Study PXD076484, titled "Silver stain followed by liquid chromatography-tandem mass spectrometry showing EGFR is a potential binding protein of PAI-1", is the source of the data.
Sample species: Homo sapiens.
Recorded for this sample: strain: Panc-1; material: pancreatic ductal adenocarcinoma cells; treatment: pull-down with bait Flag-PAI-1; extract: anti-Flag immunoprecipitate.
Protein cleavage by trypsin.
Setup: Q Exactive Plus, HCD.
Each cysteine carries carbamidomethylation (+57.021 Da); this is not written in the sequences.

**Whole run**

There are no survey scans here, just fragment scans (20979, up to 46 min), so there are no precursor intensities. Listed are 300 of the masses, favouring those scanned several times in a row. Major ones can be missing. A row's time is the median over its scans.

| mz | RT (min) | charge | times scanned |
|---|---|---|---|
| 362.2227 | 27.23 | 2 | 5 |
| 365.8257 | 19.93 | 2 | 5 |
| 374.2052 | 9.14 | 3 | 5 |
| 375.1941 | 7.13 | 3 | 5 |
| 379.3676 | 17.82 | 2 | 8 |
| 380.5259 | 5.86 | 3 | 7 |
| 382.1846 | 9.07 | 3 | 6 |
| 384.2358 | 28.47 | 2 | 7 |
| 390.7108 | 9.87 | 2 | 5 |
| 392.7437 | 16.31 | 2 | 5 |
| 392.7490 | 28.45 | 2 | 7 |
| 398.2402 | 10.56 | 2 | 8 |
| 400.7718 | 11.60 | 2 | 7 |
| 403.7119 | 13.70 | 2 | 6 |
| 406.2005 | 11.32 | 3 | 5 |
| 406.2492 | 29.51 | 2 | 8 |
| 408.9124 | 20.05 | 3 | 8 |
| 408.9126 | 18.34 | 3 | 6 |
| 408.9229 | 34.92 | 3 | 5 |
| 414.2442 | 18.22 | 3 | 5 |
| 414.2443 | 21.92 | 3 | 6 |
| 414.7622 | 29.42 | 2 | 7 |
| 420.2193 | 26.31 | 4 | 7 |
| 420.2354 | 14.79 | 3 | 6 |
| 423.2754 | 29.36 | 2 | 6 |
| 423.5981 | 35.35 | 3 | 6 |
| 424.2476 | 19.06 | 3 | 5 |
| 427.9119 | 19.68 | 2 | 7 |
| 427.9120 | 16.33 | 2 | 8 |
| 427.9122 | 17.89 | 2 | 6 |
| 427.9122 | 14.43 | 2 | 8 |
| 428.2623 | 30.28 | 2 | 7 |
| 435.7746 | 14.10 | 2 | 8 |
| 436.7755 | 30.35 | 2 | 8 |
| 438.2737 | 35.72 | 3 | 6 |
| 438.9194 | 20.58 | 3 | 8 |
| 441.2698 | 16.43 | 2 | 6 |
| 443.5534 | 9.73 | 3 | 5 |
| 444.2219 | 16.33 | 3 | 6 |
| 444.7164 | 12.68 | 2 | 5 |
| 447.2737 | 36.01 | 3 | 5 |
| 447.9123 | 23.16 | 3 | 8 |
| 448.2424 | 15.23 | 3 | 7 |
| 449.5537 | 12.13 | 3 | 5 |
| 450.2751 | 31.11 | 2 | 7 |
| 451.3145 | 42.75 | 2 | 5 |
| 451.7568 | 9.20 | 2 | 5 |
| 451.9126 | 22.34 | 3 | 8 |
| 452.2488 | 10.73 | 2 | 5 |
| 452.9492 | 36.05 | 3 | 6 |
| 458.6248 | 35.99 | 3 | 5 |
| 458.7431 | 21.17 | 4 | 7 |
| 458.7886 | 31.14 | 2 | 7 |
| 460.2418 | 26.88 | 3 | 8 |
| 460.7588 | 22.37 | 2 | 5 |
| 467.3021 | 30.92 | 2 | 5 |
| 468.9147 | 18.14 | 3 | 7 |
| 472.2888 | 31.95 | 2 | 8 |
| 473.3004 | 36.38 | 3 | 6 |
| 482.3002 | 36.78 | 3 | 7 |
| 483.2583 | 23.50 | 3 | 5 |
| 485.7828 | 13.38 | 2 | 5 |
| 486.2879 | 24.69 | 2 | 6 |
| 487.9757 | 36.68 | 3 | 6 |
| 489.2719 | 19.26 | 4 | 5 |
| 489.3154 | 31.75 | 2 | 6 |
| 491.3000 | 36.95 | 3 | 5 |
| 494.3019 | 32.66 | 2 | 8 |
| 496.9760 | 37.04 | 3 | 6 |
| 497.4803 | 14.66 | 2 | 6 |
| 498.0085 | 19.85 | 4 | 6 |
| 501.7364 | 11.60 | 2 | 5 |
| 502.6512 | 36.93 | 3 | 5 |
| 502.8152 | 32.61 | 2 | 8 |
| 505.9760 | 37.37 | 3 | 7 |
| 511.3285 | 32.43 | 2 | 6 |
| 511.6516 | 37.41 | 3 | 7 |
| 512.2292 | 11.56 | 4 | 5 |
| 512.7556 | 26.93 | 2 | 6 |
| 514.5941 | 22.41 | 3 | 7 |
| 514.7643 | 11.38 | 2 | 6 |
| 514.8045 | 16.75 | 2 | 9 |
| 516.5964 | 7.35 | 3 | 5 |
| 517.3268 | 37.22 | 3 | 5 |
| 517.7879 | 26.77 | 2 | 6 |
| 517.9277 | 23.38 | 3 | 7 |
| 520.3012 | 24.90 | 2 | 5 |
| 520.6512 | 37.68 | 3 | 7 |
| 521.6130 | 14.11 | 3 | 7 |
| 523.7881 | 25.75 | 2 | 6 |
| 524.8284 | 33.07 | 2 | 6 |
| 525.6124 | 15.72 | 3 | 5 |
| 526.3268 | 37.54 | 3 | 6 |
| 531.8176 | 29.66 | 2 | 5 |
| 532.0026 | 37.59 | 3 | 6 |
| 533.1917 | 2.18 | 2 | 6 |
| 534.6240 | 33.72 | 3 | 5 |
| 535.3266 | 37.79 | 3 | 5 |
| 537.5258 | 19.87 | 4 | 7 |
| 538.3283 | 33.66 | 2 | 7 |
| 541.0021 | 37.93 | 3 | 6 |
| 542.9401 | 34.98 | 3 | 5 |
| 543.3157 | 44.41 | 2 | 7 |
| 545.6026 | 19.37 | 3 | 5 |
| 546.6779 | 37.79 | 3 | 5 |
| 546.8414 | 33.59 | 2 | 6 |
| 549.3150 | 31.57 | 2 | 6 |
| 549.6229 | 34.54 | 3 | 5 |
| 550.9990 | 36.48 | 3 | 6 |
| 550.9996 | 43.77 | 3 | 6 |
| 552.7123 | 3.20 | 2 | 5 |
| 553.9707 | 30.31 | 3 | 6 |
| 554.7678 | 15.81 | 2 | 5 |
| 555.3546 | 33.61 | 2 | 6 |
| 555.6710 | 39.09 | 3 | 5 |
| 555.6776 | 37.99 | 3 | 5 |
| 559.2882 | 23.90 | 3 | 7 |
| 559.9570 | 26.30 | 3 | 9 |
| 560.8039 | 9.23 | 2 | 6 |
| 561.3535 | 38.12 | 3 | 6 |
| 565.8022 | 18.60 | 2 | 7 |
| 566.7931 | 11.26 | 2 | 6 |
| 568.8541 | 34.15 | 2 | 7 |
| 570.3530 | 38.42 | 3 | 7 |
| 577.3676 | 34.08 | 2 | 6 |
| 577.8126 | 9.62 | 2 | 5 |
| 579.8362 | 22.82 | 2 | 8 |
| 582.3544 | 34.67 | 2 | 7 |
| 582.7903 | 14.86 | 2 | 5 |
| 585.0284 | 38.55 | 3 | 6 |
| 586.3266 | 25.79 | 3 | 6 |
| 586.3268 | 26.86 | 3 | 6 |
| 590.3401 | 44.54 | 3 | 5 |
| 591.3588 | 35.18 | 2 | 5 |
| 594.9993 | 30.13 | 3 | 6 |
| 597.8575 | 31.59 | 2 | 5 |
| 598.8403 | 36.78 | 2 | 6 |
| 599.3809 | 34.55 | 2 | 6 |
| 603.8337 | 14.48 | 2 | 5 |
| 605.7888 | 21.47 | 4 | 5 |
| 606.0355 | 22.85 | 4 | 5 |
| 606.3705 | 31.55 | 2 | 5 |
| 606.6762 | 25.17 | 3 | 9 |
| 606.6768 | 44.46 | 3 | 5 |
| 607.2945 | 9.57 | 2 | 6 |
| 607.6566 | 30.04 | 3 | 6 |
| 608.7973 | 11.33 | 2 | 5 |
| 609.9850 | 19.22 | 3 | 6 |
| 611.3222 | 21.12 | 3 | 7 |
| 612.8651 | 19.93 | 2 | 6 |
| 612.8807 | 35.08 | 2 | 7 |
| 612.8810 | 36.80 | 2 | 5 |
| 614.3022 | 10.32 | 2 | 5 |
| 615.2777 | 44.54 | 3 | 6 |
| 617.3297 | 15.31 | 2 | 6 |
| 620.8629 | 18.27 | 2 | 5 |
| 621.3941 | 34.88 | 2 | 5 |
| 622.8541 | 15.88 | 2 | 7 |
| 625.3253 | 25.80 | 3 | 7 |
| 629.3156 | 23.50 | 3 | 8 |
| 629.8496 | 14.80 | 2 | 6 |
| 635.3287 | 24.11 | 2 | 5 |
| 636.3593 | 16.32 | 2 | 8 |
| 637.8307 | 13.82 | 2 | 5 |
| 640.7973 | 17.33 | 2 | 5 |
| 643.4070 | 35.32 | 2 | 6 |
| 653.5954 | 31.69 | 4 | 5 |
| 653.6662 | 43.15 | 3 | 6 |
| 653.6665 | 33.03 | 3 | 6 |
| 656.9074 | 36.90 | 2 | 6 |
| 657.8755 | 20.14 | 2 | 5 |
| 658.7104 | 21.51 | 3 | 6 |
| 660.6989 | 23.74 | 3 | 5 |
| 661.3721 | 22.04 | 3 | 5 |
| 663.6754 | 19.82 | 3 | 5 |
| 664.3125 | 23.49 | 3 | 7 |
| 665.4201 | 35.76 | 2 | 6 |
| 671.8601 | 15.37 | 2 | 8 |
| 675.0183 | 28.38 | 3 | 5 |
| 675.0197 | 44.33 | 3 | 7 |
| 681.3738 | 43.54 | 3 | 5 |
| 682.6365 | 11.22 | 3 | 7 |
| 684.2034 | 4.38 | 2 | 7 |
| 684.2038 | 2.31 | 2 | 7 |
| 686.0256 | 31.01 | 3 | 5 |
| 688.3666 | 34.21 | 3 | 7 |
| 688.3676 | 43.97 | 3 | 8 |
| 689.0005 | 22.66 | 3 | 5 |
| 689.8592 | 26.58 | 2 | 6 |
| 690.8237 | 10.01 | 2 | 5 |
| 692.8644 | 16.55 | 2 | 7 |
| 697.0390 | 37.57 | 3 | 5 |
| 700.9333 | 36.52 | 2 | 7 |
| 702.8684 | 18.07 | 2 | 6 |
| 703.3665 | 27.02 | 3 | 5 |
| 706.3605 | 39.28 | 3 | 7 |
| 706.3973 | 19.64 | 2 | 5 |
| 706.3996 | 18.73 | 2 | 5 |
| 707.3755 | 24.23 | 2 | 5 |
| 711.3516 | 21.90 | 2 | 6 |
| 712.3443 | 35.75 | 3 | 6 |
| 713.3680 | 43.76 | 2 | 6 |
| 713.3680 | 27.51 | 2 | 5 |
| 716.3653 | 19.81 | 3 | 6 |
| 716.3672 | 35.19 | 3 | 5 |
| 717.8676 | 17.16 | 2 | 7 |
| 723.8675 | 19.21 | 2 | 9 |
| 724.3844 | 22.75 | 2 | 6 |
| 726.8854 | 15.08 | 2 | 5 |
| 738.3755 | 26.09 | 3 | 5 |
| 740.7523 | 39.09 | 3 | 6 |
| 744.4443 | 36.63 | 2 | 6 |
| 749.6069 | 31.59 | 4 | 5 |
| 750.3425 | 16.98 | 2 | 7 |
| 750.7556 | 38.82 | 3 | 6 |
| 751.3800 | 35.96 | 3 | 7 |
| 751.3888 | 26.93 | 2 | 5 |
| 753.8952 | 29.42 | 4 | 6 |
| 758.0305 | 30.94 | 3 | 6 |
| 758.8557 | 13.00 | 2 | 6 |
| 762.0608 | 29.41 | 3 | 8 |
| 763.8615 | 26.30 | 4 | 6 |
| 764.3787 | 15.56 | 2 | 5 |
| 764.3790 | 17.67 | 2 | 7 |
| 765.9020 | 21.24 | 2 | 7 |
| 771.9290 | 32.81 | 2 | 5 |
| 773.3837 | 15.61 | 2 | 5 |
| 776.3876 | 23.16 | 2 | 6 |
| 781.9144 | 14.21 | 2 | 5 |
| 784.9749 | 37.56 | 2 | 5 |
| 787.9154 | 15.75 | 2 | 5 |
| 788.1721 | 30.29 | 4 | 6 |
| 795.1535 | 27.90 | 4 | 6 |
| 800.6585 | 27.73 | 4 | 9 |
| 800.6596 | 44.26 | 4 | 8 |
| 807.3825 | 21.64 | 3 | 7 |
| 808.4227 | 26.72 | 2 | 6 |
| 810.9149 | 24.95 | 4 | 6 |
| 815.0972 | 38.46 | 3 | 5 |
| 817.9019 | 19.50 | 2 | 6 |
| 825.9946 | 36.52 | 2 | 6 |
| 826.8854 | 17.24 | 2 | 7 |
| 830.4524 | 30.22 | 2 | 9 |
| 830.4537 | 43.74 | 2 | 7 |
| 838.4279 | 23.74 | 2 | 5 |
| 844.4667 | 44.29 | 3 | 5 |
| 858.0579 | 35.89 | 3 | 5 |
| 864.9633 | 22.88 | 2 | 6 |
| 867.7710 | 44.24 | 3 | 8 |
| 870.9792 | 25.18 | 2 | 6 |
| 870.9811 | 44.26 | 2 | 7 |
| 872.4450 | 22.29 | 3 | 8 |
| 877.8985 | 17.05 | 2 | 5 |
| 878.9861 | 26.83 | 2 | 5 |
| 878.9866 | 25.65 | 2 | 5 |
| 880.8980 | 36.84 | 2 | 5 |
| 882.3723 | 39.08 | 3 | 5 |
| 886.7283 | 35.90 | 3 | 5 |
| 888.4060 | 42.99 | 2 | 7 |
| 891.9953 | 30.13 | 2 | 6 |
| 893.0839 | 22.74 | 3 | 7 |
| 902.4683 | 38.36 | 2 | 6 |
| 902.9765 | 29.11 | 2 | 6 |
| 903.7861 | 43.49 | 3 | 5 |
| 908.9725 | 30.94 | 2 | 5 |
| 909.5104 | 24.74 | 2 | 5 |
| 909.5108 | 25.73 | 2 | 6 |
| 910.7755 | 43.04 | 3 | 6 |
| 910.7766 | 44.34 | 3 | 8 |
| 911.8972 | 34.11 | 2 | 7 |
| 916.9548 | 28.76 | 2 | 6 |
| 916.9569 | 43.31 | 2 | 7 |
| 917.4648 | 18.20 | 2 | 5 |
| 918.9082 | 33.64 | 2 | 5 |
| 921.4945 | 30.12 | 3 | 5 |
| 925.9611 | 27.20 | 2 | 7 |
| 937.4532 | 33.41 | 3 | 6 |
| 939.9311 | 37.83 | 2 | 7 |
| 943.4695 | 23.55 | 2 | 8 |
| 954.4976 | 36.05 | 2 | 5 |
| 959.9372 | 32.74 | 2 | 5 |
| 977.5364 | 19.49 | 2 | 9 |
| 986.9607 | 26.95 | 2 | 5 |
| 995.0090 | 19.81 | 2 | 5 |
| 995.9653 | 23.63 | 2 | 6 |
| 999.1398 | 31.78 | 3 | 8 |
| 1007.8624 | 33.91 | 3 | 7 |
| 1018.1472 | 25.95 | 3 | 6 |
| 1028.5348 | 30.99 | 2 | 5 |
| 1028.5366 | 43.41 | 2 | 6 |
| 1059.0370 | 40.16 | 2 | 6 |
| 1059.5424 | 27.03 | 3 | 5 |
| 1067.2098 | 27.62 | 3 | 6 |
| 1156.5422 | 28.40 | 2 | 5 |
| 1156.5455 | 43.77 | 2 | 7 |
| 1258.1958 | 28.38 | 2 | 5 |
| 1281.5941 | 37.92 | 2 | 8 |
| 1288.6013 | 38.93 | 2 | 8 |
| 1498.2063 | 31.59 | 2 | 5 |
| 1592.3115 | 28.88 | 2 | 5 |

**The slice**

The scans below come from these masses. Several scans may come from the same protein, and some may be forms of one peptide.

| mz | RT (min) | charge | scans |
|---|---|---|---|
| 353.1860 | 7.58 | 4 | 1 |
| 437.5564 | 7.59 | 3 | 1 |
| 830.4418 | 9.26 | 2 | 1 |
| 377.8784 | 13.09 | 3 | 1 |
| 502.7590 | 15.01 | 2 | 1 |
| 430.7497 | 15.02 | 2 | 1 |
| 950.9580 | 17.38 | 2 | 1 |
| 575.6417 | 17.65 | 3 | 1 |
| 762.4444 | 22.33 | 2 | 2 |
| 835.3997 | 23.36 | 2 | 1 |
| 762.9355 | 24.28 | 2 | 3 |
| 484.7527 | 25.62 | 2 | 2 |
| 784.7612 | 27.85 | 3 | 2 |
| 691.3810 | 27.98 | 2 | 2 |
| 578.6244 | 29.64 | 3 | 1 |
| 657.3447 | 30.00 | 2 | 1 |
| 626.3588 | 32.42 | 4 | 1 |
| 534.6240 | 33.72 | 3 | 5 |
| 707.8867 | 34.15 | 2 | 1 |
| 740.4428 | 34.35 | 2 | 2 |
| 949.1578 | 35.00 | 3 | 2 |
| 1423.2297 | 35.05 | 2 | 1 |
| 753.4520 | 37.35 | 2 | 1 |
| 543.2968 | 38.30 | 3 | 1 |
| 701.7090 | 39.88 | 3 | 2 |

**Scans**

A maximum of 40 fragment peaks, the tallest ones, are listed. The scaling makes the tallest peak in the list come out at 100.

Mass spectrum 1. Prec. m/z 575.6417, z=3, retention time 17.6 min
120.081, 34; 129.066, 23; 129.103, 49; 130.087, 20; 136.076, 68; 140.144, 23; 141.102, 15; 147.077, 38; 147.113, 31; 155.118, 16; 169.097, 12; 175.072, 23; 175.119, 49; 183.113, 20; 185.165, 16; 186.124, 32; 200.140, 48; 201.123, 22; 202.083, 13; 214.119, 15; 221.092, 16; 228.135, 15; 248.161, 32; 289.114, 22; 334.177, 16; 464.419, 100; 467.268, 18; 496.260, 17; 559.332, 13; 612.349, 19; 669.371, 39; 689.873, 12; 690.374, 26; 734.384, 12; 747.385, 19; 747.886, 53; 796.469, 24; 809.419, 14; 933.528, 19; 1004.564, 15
Peak labels:
129.103	y1-18
130.087	y1-17
136.076	Y immonium
147.077	a2
147.113	y1
175.072	b2
248.161	y2
289.114	b3
334.177	int. GYL
467.268	y8(2+)
559.332	y10(2+)
612.349	y5
669.371	y12(2+)
796.469	y7
933.528	y8
1004.564	y9
Peptide: SSNVGYLAHAIHQVTK
Certainty: secure
From: Aspartate aminotransferase, mitochondrial (GOT2, P00505)

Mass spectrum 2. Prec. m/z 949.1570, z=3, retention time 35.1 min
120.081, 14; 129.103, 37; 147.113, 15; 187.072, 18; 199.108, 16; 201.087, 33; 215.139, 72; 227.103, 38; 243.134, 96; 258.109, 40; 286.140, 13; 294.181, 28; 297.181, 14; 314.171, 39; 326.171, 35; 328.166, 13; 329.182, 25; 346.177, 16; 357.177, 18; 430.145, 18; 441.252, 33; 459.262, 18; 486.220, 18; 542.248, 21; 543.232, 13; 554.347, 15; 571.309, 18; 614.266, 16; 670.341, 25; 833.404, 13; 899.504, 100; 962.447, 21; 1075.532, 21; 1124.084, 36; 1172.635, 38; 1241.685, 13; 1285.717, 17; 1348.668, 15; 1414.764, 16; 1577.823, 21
Peak labels:
120.081	F immonium
129.103	y1-18
147.113	y1
187.072	int. EG
199.108	int. PT
201.087	int. EA
215.139	a2
227.103	int. PE
243.134	b2
258.109	int. AEG
286.140	int. EGV
294.181	y2
314.171	b3
326.171	int. VPE
328.166	int. PTF-18
346.177	int. PTF
357.177	int. AEGV
441.252	y3
459.262	int. PTFL
542.248	int. PEVSE
670.341	int. PEVSEK
899.504	y7
1124.084	y19(2+)
1172.635	y10
1285.717	y11
1414.764	y12
1577.823	y13
Peptide: LEAEGVPEVSEKYEISSVPTFLFFK
Certainty: probable
From: Glutaredoxin-3 (GLRX3, O76003)

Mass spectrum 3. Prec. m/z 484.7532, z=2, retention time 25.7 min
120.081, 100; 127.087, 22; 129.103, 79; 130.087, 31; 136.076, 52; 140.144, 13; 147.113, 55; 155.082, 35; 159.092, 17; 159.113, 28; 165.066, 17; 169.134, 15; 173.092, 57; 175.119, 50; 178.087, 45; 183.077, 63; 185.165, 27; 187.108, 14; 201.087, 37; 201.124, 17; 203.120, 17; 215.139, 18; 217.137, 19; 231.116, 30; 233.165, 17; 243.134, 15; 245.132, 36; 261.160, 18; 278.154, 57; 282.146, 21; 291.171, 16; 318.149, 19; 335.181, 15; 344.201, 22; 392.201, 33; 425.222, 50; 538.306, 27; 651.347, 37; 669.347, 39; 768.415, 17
Peak labels:
120.081	F immonium
129.103	y1-18
130.087	y1-17
147.113	y1
159.113	int. SV-28
173.092	a2
183.077	b2-18
187.108	int. SV
201.087	b2
203.120	int. VM-28
217.137	int. ML-28
231.116	int. VM
233.165	int. LF-28
245.132	int. ML
261.160	int. LF
278.154	y2
282.146	b3-18
318.149	int. SVM
335.181	y5(2+)
344.201	int. VML
392.201	int. MLF
425.222	y3
538.306	y4
669.347	y5
768.415	y6
Peptide: (ac)-ASVMLFMK
Certainty: probable
From: Glutaredoxin-3 (GLRX3, O76003)

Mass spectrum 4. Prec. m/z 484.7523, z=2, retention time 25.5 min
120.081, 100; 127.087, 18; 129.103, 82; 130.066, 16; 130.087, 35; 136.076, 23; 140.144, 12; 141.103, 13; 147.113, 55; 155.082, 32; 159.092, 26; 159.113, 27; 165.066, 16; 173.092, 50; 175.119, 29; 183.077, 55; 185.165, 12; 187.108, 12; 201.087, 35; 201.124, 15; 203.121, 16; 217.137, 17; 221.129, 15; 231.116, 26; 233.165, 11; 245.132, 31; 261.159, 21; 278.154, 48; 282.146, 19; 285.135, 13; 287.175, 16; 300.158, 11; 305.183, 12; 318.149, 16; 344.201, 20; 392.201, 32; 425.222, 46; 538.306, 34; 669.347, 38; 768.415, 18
The same precursor as scan 3 and at about the same time. The peaks in common include that scan's b2, y1, y2, y3, y4, y5 and y6.
Peak labels:
120.081	F immonium
129.103	y1-18
130.087	y1-17
147.113	y1
159.113	int. SV-28
173.092	a2
183.077	b2-18
187.108	int. SV
201.087	b2
203.121	int. VM-28
217.137	int. ML-28
231.116	int. VM
233.165	int. LF-28
245.132	int. ML
261.159	int. LF
278.154	y2
282.146	b3-18
300.158	b3
318.149	int. SVM
344.201	int. VML
392.201	int. MLF
425.222	y3
538.306	y4
669.347	y5
768.415	y6
Peptide: (ac)-ASVMLFMK
Certainty: probable
From: Glutaredoxin-3 (GLRX3, O76003)

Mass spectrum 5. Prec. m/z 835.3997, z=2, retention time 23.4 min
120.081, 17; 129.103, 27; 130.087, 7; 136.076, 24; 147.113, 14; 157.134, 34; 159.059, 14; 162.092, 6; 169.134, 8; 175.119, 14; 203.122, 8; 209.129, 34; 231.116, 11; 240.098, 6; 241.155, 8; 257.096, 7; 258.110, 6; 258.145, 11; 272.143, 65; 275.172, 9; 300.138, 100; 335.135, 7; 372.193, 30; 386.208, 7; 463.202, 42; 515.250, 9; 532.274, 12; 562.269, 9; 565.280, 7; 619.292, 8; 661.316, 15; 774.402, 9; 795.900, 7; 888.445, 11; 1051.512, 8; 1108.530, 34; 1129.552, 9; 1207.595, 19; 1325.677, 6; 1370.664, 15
Peak labels:
129.103	y1-18
130.087	y1-17
136.076	Y immonium
147.113	y1
240.098	int. EQ-18
258.110	int. EQ
258.145	y2-17
272.143	a2
275.172	y2
300.138	b2
335.135	int. GYN
386.208	y3-18
463.202	b3
515.250	y4-17
532.274	y4
562.269	b4
619.292	b5
661.316	y5
774.402	y6
888.445	y7
1051.512	y8
1108.530	y9
1207.595	y10
1370.664	y11
Peptide: (+26)-LCYVGYNIEQEQK
Certainty: probable
From: Actin-related protein 2 (ACTR2, P61160)

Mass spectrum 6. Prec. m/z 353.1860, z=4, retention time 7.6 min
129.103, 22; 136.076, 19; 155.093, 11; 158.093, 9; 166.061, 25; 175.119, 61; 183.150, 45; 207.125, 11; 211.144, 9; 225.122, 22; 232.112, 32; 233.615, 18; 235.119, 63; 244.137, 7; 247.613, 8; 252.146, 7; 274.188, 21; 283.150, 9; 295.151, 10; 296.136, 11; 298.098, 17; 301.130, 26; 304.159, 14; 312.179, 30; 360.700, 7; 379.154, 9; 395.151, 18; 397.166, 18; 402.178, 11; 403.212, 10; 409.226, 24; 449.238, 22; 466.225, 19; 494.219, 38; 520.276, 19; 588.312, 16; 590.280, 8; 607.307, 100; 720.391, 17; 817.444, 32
Peak labels:
158.093	y1-17
175.119	y1
183.150	int. PI-28
207.125	int. PH-28
211.144	int. PI
225.122	y3(2+)
235.119	int. PH
247.613	b4(2+)
295.151	y2-17
296.136	int. SAH
298.098	int. HC
304.159	y5(2+)
312.179	y2
360.700	y6(2+)
395.151	int. PHC
397.166	int. HCV
409.226	y7(2+)
449.238	y3
466.225	a4
494.219	b4
520.276	y4
590.280	y5-17
607.307	y5
720.391	y6
817.444	y7
Peptide: VPHCVPISAHHR
Certainty: secure
From: Developmentally-regulated GTP-binding protein 1 (DRG1, Q9Y295)

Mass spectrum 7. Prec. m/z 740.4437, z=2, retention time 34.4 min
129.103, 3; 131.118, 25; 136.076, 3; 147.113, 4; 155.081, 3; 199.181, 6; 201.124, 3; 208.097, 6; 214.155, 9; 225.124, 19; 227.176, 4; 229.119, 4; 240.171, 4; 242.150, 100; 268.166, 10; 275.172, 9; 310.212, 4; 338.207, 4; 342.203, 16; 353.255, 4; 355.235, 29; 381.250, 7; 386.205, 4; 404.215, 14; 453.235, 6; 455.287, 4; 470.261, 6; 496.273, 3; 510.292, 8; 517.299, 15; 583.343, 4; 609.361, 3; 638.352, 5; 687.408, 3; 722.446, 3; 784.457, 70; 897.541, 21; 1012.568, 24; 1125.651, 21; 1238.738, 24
Peak labels:
129.103	y1-18
147.113	y1
155.081	int. PG
199.181	int. LL-28
201.124	y2-17
214.155	a2
225.124	b2-17
227.176	int. LL
229.119	int. LD
242.150	b2
268.166	int. LPG
275.172	y3
338.207	b3-17
342.203	int. LLD
355.235	b3
381.250	int. LPGI
386.205	y4-18
404.215	y4
455.287	int. LLDL
470.261	int. QLLD
510.292	int. PGIIE
517.299	y5
583.343	b5
687.408	y7
784.457	y8
897.541	y9
1012.568	y10
1125.651	y11
1238.738	y12
Peptide: IQLLDLPGIIEGAK
Certainty: secure
From: Developmentally-regulated GTP-binding protein 1 (DRG1, Q9Y295)

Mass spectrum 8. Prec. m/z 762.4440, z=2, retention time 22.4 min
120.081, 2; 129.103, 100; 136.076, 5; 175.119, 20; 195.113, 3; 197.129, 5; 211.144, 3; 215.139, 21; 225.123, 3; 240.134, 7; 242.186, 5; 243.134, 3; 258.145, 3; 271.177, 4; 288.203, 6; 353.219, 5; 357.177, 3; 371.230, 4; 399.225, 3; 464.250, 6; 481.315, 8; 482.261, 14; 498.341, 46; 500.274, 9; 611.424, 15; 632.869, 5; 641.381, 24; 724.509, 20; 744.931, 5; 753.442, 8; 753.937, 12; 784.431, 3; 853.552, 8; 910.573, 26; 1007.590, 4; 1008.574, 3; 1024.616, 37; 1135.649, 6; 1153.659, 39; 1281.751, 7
Peak labels:
175.119	y1
211.144	int. LP
215.139	a2
225.123	b2-18
240.134	int. KE-18
242.186	int. LK
243.134	b2
258.145	int. KE
271.177	y2-17
288.203	y2
353.219	b3-18
371.230	b3
481.315	y4-17
482.261	b4-18
498.341	y4
500.274	b4
611.424	y5
632.869	y11-17(2+)
641.381	y11(2+)
724.509	y6
753.442	precursor-18(2+)
753.937	precursor-17(2+)
853.552	y7
910.573	y8
1007.590	y9-17
1024.616	y9
1135.649	y10-18
1153.659	y10
1281.751	y11
Peptide: ELKENGELLPILR
Certainty: secure
From: Glutaredoxin-3 (GLRX3, O76003)

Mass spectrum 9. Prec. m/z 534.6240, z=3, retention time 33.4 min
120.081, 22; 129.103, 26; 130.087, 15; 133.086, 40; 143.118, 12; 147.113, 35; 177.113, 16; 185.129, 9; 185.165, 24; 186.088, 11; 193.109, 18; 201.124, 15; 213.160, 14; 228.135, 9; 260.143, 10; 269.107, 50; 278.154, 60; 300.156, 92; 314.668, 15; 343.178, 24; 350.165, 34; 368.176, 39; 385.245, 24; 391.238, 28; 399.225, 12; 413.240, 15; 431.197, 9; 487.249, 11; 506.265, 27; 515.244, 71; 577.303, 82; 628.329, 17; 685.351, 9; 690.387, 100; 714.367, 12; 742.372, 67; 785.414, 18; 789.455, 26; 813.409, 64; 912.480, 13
Peak labels:
120.081	F immonium
129.103	y1-18
130.087	y1-17
147.113	y1
185.129	int. LA
185.165	int. VL-28
186.088	int. GGA
213.160	int. VL
228.135	int. LGG
260.143	y2-18
269.107	b2
278.154	y2
300.156	int. LAD
314.668	b5(2+)
343.178	b6(2+)
350.165	b3-18
368.176	b3
391.238	y3
399.225	int. VLAD
413.240	int. LADI
431.197	int. ADIM
487.249	a4
506.265	y4
515.244	b4
577.303	y5
628.329	b5
685.351	b6
690.387	y6
742.372	b7
785.414	a8
789.455	y7
813.409	b8
912.480	b9
Peptide: HMVFLGGAVLADIMK
Certainty: secure
From: Actin-related protein 2 (ACTR2, P61160)

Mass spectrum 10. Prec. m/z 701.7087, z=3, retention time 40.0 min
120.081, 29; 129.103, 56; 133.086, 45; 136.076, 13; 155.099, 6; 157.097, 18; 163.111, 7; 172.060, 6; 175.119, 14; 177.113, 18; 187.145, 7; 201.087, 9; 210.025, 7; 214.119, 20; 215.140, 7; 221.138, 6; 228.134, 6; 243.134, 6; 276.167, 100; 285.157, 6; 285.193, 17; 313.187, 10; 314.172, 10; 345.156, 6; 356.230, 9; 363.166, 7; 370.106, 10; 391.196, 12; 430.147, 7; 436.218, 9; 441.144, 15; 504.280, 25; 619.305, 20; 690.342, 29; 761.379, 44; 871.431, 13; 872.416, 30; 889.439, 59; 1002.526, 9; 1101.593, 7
Peak labels:
120.081	F immonium
129.103	a2
157.097	b2
175.119	y1
187.145	int. TI-28
201.087	int. AE
214.119	b3
215.140	int. TI
228.134	int. GVA
243.134	int. EL
276.167	y2
285.193	a4
313.187	b4
314.172	int. AEL
345.156	int. FNT-18
363.166	int. FNT
391.196	y3
436.218	y8-18(2+)
504.280	y4
619.305	y5
690.342	y6
761.379	y7
871.431	y8-18
872.416	y8-17
889.439	y8
1002.526	y9
1101.593	b11
Peptide: GVGVAELLFNTIQAADIDTR
Certainty: secure
From: Actin-related protein 2 (ACTR2, P61160)

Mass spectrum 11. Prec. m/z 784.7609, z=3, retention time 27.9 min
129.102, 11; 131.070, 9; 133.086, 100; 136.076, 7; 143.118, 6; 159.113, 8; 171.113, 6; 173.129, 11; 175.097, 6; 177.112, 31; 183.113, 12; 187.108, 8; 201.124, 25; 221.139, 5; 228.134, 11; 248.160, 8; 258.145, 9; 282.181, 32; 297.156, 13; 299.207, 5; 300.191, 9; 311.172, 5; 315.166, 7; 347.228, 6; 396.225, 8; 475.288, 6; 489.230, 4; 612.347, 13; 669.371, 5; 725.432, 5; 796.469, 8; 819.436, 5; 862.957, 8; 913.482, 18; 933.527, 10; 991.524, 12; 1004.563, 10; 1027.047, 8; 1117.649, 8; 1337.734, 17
Relative to scan 1, the neutral mass is about 627.36 Da heavier. Recurring here: that scan's y2, y5, y7, y8, y9 and y12(2+).
Peak labels:
129.102	y1-18
136.076	Y immonium
143.118	int. VA-28
159.113	int. SV-28
171.113	int. VA
173.129	a2
183.113	b2-18
187.108	int. SV
201.124	b2
228.134	int. QV
248.160	y2
258.145	int. SVA
282.181	b3-18
300.191	b3
315.166	int. SVAG
347.228	y3
475.288	y4
612.347	y5
669.371	y12(2+)
725.432	y6
796.469	y7
819.436	y15(2+)
862.957	y16(2+)
913.482	y17(2+)
933.527	y8
991.524	y19(2+)
1004.563	y9
1027.047	y20(2+)
1117.649	y10
1337.734	y12
Peptide: ISVAGVTSSNVGYLAHAIHQVTK
Certainty: secure
From: Aspartate aminotransferase, mitochondrial (GOT2, P00505)

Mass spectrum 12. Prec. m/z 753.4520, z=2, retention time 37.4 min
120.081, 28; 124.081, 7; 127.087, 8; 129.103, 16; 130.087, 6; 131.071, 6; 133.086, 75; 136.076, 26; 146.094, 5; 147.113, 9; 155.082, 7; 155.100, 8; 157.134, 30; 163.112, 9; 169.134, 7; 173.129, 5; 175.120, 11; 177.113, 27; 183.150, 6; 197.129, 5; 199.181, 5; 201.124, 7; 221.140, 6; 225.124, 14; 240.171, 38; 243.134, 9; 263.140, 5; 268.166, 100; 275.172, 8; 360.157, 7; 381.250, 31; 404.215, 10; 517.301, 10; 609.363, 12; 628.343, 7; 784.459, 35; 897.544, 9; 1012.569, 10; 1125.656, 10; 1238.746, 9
Against scan 7, this peptide measures about 26.02 Da heavier. Shared peaks include that scan's y3, y4, y5, y8, y9, y10, y11 and y12. Moved by the same mass: that scan's b2 to 268.166, b3 to 381.250, b5 to 609.363.
Peak labels:
127.087	int. PG-28
129.103	y1-18
130.087	y1-17
147.113	y1
155.082	int. PG
201.124	y2-17
225.124	int. IE-18
240.171	a2
243.134	int. IE
268.166	b2
275.172	y3
381.250	b3
404.215	y4
517.301	y5
609.363	b5
784.459	y8
897.544	y9
1012.569	y10
1125.656	y11
1238.746	y12
Peptide: (+26)-IQLLDLPGIIEGAK
Certainty: probable
From: Developmentally-regulated GTP-binding protein 1 (DRG1, Q9Y295)

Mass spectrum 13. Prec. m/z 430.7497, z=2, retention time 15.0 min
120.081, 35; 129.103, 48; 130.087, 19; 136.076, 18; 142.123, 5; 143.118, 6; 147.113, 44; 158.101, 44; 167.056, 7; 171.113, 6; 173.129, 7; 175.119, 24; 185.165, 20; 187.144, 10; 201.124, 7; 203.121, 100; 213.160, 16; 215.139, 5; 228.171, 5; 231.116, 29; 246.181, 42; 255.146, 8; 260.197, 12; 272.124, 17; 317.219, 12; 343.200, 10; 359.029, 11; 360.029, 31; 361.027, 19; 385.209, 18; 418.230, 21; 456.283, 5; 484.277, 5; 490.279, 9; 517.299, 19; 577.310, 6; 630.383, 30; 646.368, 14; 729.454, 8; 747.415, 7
Peak labels:
129.103	y1-18
130.087	y1-17
147.113	y1
185.165	int. VL-28
203.121	a2
213.160	int. VL
228.171	y2-18
231.116	b2
246.181	y2
272.124	int. VGD
343.200	y3-18
385.209	int. LVGD
418.230	y4
517.299	y5
630.383	y6
729.454	y7
Peptide: MVLVGDVK
Certainty: secure
From: Ribose-phosphate pyrophosphokinase 1 (PRPS1, P60891) (or a close relative)

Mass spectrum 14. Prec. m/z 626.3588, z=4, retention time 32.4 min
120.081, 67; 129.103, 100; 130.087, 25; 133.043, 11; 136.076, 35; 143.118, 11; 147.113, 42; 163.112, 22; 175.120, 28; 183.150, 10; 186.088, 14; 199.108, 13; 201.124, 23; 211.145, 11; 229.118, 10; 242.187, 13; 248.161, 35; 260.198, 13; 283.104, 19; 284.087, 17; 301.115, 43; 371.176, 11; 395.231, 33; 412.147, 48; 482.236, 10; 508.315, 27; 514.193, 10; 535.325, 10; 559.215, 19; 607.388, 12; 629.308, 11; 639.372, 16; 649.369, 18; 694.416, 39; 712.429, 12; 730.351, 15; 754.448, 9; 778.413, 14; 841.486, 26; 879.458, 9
Peak labels:
120.081	F immonium
129.103	y1-18
130.087	y1-17
147.113	y1
242.187	b2
260.198	y2
535.325	y4
649.369	y5
712.429	b13(2+)
754.448	b7
778.413	y6
879.458	y7
Peptide: LKDLGNLVLRPFGLSTENFQIK
Certainty: probable
From: Tetratricopeptide repeat protein 1 (TTC1, Q99614)

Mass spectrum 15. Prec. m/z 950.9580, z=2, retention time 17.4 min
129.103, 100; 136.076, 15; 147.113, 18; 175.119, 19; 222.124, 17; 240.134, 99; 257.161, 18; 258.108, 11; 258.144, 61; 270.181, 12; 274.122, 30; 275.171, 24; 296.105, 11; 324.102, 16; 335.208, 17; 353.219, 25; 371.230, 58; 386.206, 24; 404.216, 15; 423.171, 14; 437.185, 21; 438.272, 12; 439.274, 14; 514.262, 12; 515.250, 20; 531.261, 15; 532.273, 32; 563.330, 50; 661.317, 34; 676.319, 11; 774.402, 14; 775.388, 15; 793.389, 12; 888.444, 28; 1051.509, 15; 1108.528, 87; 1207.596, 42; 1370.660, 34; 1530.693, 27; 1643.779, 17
Compared with scan 5, this peptide measures about 231.12 Da heavier. The peaks in common include that scan's y4, y5, y6, y7, y8, y9, y10 and y11. Shifted by that mass: scan 5's b2 to 531.261 (b4 here), b4 to 793.389 (b6 here).
Peak labels:
129.103	y1-18
136.076	Y immonium
147.113	y1
240.134	b2-18
257.161	y2-18
258.108	int. EQ
258.144	b2
274.122	int. LC
275.171	y2
296.105	int. CY-28
324.102	int. CY
353.219	b3-18
371.230	b3
386.206	y3-18
404.216	y3
423.171	int. CYV
437.185	int. LCY
514.262	y4-18
515.250	y4-17
531.261	b4
532.273	y4
661.317	y5
676.319	b5-18
774.402	y6
775.388	b6-18
793.389	b6
888.444	y7
1051.509	y8
1108.528	y9
1207.596	y10
1370.660	y11
1530.693	y12
1643.779	y13
Peptide: EKLCYVGYNIEQEQK
Certainty: secure
From: Actin-related protein 2 (ACTR2, P61160)

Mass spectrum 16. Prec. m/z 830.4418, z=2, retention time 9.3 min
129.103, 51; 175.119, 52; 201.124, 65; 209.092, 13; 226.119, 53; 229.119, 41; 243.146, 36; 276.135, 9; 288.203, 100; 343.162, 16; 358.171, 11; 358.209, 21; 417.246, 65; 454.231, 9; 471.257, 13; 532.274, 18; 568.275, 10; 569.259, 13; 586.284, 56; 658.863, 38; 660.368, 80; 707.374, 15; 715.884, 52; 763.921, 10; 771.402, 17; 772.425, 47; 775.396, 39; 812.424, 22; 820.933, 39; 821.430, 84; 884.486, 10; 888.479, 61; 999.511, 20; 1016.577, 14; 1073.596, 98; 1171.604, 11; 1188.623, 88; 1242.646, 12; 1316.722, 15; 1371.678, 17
Peak labels: nothing assigned
Peptide: no peptide assigned

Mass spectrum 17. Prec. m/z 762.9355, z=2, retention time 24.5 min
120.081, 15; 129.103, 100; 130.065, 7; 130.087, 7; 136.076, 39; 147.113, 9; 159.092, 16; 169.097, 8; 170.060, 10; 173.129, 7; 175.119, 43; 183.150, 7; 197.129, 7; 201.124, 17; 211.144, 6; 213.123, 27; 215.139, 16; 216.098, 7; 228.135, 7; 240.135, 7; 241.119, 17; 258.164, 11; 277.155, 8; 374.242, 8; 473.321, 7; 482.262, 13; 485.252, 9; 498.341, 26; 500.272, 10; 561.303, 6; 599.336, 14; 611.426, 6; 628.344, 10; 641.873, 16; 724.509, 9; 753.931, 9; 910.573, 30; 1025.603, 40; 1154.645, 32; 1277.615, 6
Against scan 8, this peptide measures about 0.98 Da heavier. The peaks in common include scan 8's b4, y1, y4, y5, y6 and y8. Shifted by that mass, divided by the ion's charge: that scan's y9 to 1025.603, y10 to 1154.645, y11(2+) to 641.873.
Peak labels:
175.119	y1
215.139	a2
482.262	b4-18
498.341	y4
500.272	b4
611.426	y5
641.873	y11(2+)
724.509	y6
753.931	precursor-18(2+)
910.573	y8
1025.603	y9
1154.645	y10
Peptide: ELKEN(deam)GELLPILR
Certainty: secure
From: Glutaredoxin-3 (GLRX3, O76003)

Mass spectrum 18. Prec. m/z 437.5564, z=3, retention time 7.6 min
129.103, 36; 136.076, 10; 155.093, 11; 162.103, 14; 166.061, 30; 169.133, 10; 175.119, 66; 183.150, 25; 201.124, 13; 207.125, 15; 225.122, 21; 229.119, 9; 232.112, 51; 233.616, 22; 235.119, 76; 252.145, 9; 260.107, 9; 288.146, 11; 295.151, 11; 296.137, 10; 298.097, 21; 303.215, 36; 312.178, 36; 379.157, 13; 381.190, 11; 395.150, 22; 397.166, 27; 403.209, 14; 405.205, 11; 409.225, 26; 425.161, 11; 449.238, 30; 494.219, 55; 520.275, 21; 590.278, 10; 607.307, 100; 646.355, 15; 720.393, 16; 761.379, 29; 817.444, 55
Compared with scan 6, the neutral mass is about 99.07 Da lighter. Recurring here: scan 6's y2, y3, y3(2+), y4, y5, y6, y7 and y7(2+). Shifted by that mass: that scan's b4 to 395.150 (b3 here).
Peak labels:
175.119	y1
201.124	int. IS
207.125	a2
225.122	y3(2+)
232.112	int. CV-28
235.119	b2
260.107	int. CV
295.151	y2-17
296.137	b5(2+)
298.097	int. HC
312.178	y2
395.150	b3
397.166	int. HCV
405.205	y10(3+)
409.225	y7(2+)
449.238	y3
494.219	b4
520.275	y4
590.278	y5-17
607.307	y5
720.393	y6
817.444	y7
Peptide: PHCVPISAHHR
Certainty: secure
From: Developmentally-regulated GTP-binding protein 1 (DRG1, Q9Y295)

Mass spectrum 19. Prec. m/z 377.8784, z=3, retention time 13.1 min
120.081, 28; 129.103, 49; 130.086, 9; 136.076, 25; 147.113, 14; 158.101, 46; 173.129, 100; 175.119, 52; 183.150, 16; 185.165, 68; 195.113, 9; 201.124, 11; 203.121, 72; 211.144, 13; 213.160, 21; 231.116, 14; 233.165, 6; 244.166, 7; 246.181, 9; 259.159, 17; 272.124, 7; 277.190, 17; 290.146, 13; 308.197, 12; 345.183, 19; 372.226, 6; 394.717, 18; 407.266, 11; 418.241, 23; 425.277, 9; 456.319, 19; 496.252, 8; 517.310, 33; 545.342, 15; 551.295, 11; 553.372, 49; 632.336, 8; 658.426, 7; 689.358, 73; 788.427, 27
Compared with scan 13, the neutral mass is about 271.13 Da heavier. Shared peaks include that scan's b2. Shifted by that mass: that scan's y1 to 418.241 (y3 here), y2 to 517.310 (y4 here), y4 to 689.358 (y6 here), y5 to 788.427 (y7 here).
Peak labels:
175.119	y1
203.121	a2
231.116	b2
259.159	y4(2+)
272.124	int. VGD
290.146	y2
345.183	y6(2+)
394.717	y7(2+)
418.241	y3
517.310	y4
632.336	y5
689.358	y6
788.427	y7
Peptide: MVLVGDVKDR
Certainty: secure
From: Ribose-phosphate pyrophosphokinase 1 (PRPS1, P60891) (or a close relative)

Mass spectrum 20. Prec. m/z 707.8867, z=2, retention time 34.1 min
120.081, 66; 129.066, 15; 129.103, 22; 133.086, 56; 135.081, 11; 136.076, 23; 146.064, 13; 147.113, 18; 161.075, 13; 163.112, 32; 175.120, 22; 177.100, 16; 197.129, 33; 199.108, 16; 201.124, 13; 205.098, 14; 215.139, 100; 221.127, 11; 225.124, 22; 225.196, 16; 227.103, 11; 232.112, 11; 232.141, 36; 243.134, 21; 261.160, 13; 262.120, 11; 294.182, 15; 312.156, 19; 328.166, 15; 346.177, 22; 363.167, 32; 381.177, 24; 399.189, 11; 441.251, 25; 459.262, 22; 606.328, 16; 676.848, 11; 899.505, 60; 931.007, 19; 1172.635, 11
Compared with scan 2, the neutral mass is about 1430.69 Da lighter. Recurring here: that scan's y1, y2, y3, y7 and y10.
Peak labels:
120.081	F immonium
129.103	y1-18
147.113	y1
215.139	a2
225.124	b2-18
243.134	b2
294.182	y2
312.156	b3-18
328.166	int. PTF-18
346.177	int. PTF
399.189	b4-18
441.251	y3
459.262	int. PTFL
606.328	int. PTFLF
899.505	y7
1172.635	y10
Peptide: EISSVPTFLFFK
Certainty: probable
From: Glutaredoxin-3 (GLRX3, O76003)

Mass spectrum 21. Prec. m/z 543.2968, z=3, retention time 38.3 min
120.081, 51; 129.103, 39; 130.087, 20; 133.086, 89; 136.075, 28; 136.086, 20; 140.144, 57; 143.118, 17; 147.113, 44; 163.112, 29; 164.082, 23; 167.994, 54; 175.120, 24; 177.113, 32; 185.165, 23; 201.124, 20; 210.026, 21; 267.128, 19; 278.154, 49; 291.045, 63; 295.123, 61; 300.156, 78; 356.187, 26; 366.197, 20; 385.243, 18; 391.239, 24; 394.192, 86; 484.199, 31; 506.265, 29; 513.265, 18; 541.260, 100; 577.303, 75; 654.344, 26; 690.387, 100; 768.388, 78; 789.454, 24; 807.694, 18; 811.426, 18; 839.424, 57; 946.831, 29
Compared with scan 9, this peptide measures about 26.02 Da heavier. The peaks in common include that scan's y1, y2, y3, y4, y5, y6 and y7. Shifted by that mass, divided by the ion's charge: that scan's b2 to 295.123, b3 to 394.192, b4 to 541.260, b5 to 654.344, b6(2+) to 356.187.
Peak labels:
120.081	F immonium
129.103	y1-18
130.087	y1-17
136.086	a1
147.113	y1
164.082	b1
267.128	a2
278.154	y2
295.123	b2
300.156	int. LAD
356.187	b6(2+)
366.197	a3
391.239	y3
394.192	b3
506.265	y4
513.265	a4
541.260	b4
577.303	y5
654.344	b5
690.387	y6
768.388	b7
789.454	y7
811.426	a8
839.424	b8
Peptide: (+26)-HMVFLGGAVLADIMK
Certainty: probable
From: Actin-related protein 2 (ACTR2, P61160)

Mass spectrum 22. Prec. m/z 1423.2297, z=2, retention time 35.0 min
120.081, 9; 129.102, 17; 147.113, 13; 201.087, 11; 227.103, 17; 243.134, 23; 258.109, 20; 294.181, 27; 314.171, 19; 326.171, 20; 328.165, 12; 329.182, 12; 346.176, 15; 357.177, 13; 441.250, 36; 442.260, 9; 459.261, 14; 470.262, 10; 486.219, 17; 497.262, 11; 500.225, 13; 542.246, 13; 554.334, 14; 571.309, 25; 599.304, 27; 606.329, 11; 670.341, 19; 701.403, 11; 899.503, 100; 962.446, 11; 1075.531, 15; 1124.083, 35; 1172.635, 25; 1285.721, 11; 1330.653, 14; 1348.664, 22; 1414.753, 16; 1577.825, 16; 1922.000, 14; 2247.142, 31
The same neutral mass as scan 2, at another charge and at about the same time. Shared peaks include that scan's y2, y3, y7, y10, y11, y12, y13 and y19(2+).
Peak labels:
120.081	F immonium
129.102	y1-18
147.113	y1
201.087	int. EA
227.103	int. PE
243.134	b2
258.109	int. AEG
294.181	y2
314.171	b3
326.171	int. VPE
328.165	int. PTF-18
346.176	int. PTF
357.177	int. AEGV
441.250	y3
459.261	int. PTFL
542.246	int. PEVSE
554.334	y4
571.309	a6
599.304	b6
606.329	int. PTFLF
670.341	int. PEVSEK
701.403	y5
899.503	y7
1124.083	y19(2+)
1172.635	y10
1285.721	y11
1414.753	y12
1577.825	y13
1922.000	y16
2247.142	y19
Peptide: LEAEGVPEVSEKYEISSVPTFLFFK
Certainty: secure
From: Glutaredoxin-3 (GLRX3, O76003)

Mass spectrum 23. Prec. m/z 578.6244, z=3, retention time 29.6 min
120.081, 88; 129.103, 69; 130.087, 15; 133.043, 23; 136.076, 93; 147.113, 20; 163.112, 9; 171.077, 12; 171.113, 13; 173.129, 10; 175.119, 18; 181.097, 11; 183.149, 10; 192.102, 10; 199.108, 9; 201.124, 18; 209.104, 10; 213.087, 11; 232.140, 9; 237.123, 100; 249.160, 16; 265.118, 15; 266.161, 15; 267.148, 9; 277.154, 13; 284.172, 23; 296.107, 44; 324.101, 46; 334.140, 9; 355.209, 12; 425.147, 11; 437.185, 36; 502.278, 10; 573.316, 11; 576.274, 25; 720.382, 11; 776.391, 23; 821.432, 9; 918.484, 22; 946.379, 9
Peak labels:
120.081	F immonium
136.076	Y immonium
175.119	y1
181.097	y3(2+)
232.140	y2
576.274	y5
776.391	y7
Peptide: AASAFFTYVSLSQEGR
Certainty: probable
From: Cytosolic acyl coenzyme A thioester hydrolase (ACOT7, O00154)

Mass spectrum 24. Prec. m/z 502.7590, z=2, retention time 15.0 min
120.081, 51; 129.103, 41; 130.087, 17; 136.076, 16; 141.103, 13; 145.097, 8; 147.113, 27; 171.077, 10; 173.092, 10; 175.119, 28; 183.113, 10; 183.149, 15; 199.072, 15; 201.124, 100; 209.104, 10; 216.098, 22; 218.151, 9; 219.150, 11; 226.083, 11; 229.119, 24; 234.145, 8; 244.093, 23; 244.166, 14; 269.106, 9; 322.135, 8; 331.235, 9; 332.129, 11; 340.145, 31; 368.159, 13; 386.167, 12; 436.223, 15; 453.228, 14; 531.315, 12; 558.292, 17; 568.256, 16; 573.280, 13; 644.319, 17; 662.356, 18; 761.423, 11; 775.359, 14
Peak labels:
129.103	y1-18
130.087	y1-17
147.113	y1
201.124	y2-17
216.098	a2
218.151	y2
226.083	b2-18
244.093	b2
331.235	y3
332.129	int. MAE
531.315	y5
662.356	y6
761.423	y7
Peptide: NEVMAELAK
Certainty: secure
From: Glutaredoxin-3 (GLRX3, O76003)

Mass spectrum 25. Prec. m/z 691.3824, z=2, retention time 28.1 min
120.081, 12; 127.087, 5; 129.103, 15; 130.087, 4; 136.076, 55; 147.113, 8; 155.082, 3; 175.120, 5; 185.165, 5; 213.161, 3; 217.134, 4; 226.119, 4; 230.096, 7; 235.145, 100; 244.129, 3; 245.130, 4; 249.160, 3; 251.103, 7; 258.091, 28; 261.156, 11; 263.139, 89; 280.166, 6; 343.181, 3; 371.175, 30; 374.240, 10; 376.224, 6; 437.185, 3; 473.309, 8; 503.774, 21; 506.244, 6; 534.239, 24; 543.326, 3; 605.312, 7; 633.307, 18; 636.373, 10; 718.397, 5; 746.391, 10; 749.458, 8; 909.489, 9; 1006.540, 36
Peak labels:
129.103	y1-18
130.087	y1-17
136.076	Y immonium
147.113	y1
185.165	int. VL-28
213.161	int. VL
230.096	int. PC-28
235.145	a2
244.129	y2-17
245.130	b2-18
258.091	int. PC
261.156	y2
263.139	b2
371.175	int. IPC
374.240	y3
376.224	b3
437.185	int. CIY
473.309	y4
503.774	y8(2+)
534.239	int. YIPC
605.312	a5
633.307	b5
636.373	y5
718.397	a6
746.391	b6
749.458	y6
909.489	y7
1006.540	y8
Peptide: VYIPCIYVLNK
Certainty: secure
From: Developmentally-regulated GTP-binding protein 1 (DRG1, Q9Y295)

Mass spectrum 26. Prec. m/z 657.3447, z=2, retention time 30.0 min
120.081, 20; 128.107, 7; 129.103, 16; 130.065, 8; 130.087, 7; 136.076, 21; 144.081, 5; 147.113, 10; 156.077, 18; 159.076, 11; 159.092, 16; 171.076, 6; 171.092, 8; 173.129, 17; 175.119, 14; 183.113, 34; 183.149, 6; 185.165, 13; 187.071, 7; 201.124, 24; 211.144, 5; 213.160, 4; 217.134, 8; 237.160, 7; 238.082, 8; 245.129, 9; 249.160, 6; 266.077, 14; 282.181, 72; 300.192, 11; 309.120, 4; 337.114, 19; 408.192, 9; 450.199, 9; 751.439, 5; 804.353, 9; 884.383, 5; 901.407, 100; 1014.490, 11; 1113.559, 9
Peak labels:
120.081	F immonium
136.076	Y immonium
173.129	a2
175.119	y1
183.113	b2-18
183.149	int. IP-28
185.165	int. VI-28
201.124	b2
211.144	int. IP
213.160	int. VI
217.134	int. PF-28
245.129	int. PF
282.181	b3-18
300.192	b3
408.192	int. PFY
804.353	y6
884.383	y7-17
901.407	y7
1014.490	y8
1113.559	y9
Peptide: VTVIPFYMGMR
Certainty: secure
From: Polymerase delta-interacting protein 2 (POLDIP2, Q9Y2S7)

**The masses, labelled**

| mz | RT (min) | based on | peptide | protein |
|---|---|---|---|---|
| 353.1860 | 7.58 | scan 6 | VPHCVPISAHHR | DRG1 |
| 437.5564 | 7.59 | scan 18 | PHCVPISAHHR | DRG1 |
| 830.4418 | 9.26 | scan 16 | unlabelled | - |
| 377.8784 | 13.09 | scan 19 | MVLVGDVKDR | PRPS1 (or a close relative) |
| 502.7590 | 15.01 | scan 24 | NEVMAELAK | GLRX3 |
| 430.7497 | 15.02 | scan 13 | MVLVGDVK | PRPS1 (or a close relative) |
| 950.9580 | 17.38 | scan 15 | EKLCYVGYNIEQEQK | ACTR2 |
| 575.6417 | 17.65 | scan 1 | SSNVGYLAHAIHQVTK | GOT2 |
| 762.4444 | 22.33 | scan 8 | ELKENGELLPILR | GLRX3 |
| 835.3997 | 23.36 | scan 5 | (+26)-LCYVGYNIEQEQK | ACTR2 |
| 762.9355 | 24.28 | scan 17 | ELKEN(deam)GELLPILR | GLRX3 |
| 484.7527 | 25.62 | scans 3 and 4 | (ac)-ASVMLFMK | GLRX3 |
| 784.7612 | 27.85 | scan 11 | ISVAGVTSSNVGYLAHAIHQVTK | GOT2 |
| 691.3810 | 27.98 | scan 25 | VYIPCIYVLNK | DRG1 |
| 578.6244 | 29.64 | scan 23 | AASAFFTYVSLSQEGR | ACOT7 |
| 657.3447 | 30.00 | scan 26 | VTVIPFYMGMR | POLDIP2 |
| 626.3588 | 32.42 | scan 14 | LKDLGNLVLRPFGLSTENFQIK | TTC1 |
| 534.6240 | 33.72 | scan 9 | HMVFLGGAVLADIMK | ACTR2 |
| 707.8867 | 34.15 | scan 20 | EISSVPTFLFFK | GLRX3 |
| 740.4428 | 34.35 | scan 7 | IQLLDLPGIIEGAK | DRG1 |
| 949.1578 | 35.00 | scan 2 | LEAEGVPEVSEKYEISSVPTFLFFK | GLRX3 |
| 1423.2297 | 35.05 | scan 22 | LEAEGVPEVSEKYEISSVPTFLFFK | GLRX3 |
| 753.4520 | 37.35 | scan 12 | (+26)-IQLLDLPGIIEGAK | DRG1 |
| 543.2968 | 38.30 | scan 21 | (+26)-HMVFLGGAVLADIMK | ACTR2 |
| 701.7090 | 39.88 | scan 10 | GVGVAELLFNTIQAADIDTR | ACTR2 |

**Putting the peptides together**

- Scans 1 and 11: 2 peptides of Aspartate aminotransferase, mitochondrial (GOT2, P00505). These scans cover residues 408-430 of its 430 residues.
- Scans 2, 3, 4, 8, 17, 20, 22 and 24: 5 peptides of Glutaredoxin-3 (GLRX3, O76003). These scans cover residues 50-58, 68-92, 246-253 and 320-332 of its 335 residues.
- Scans 5, 9, 10, 15 and 21: 4 peptides of Actin-related protein 2 (ACTR2, P61160). These scans cover residues 218-232, 275-294 and 352-366 of its 394 residues.
- Scans 6, 7, 12, 18 and 25: 4 peptides of Developmentally-regulated GTP-binding protein 1 (DRG1, Q9Y295). These scans cover residues 113-126, 239-249 and 264-275 of its 367 residues.
- Scans 13 and 19: 2 peptides of Ribose-phosphate pyrophosphokinase 1 (PRPS1, P60891). These scans cover residues 205-214 of its 318 residues. Each could also come from a close relative.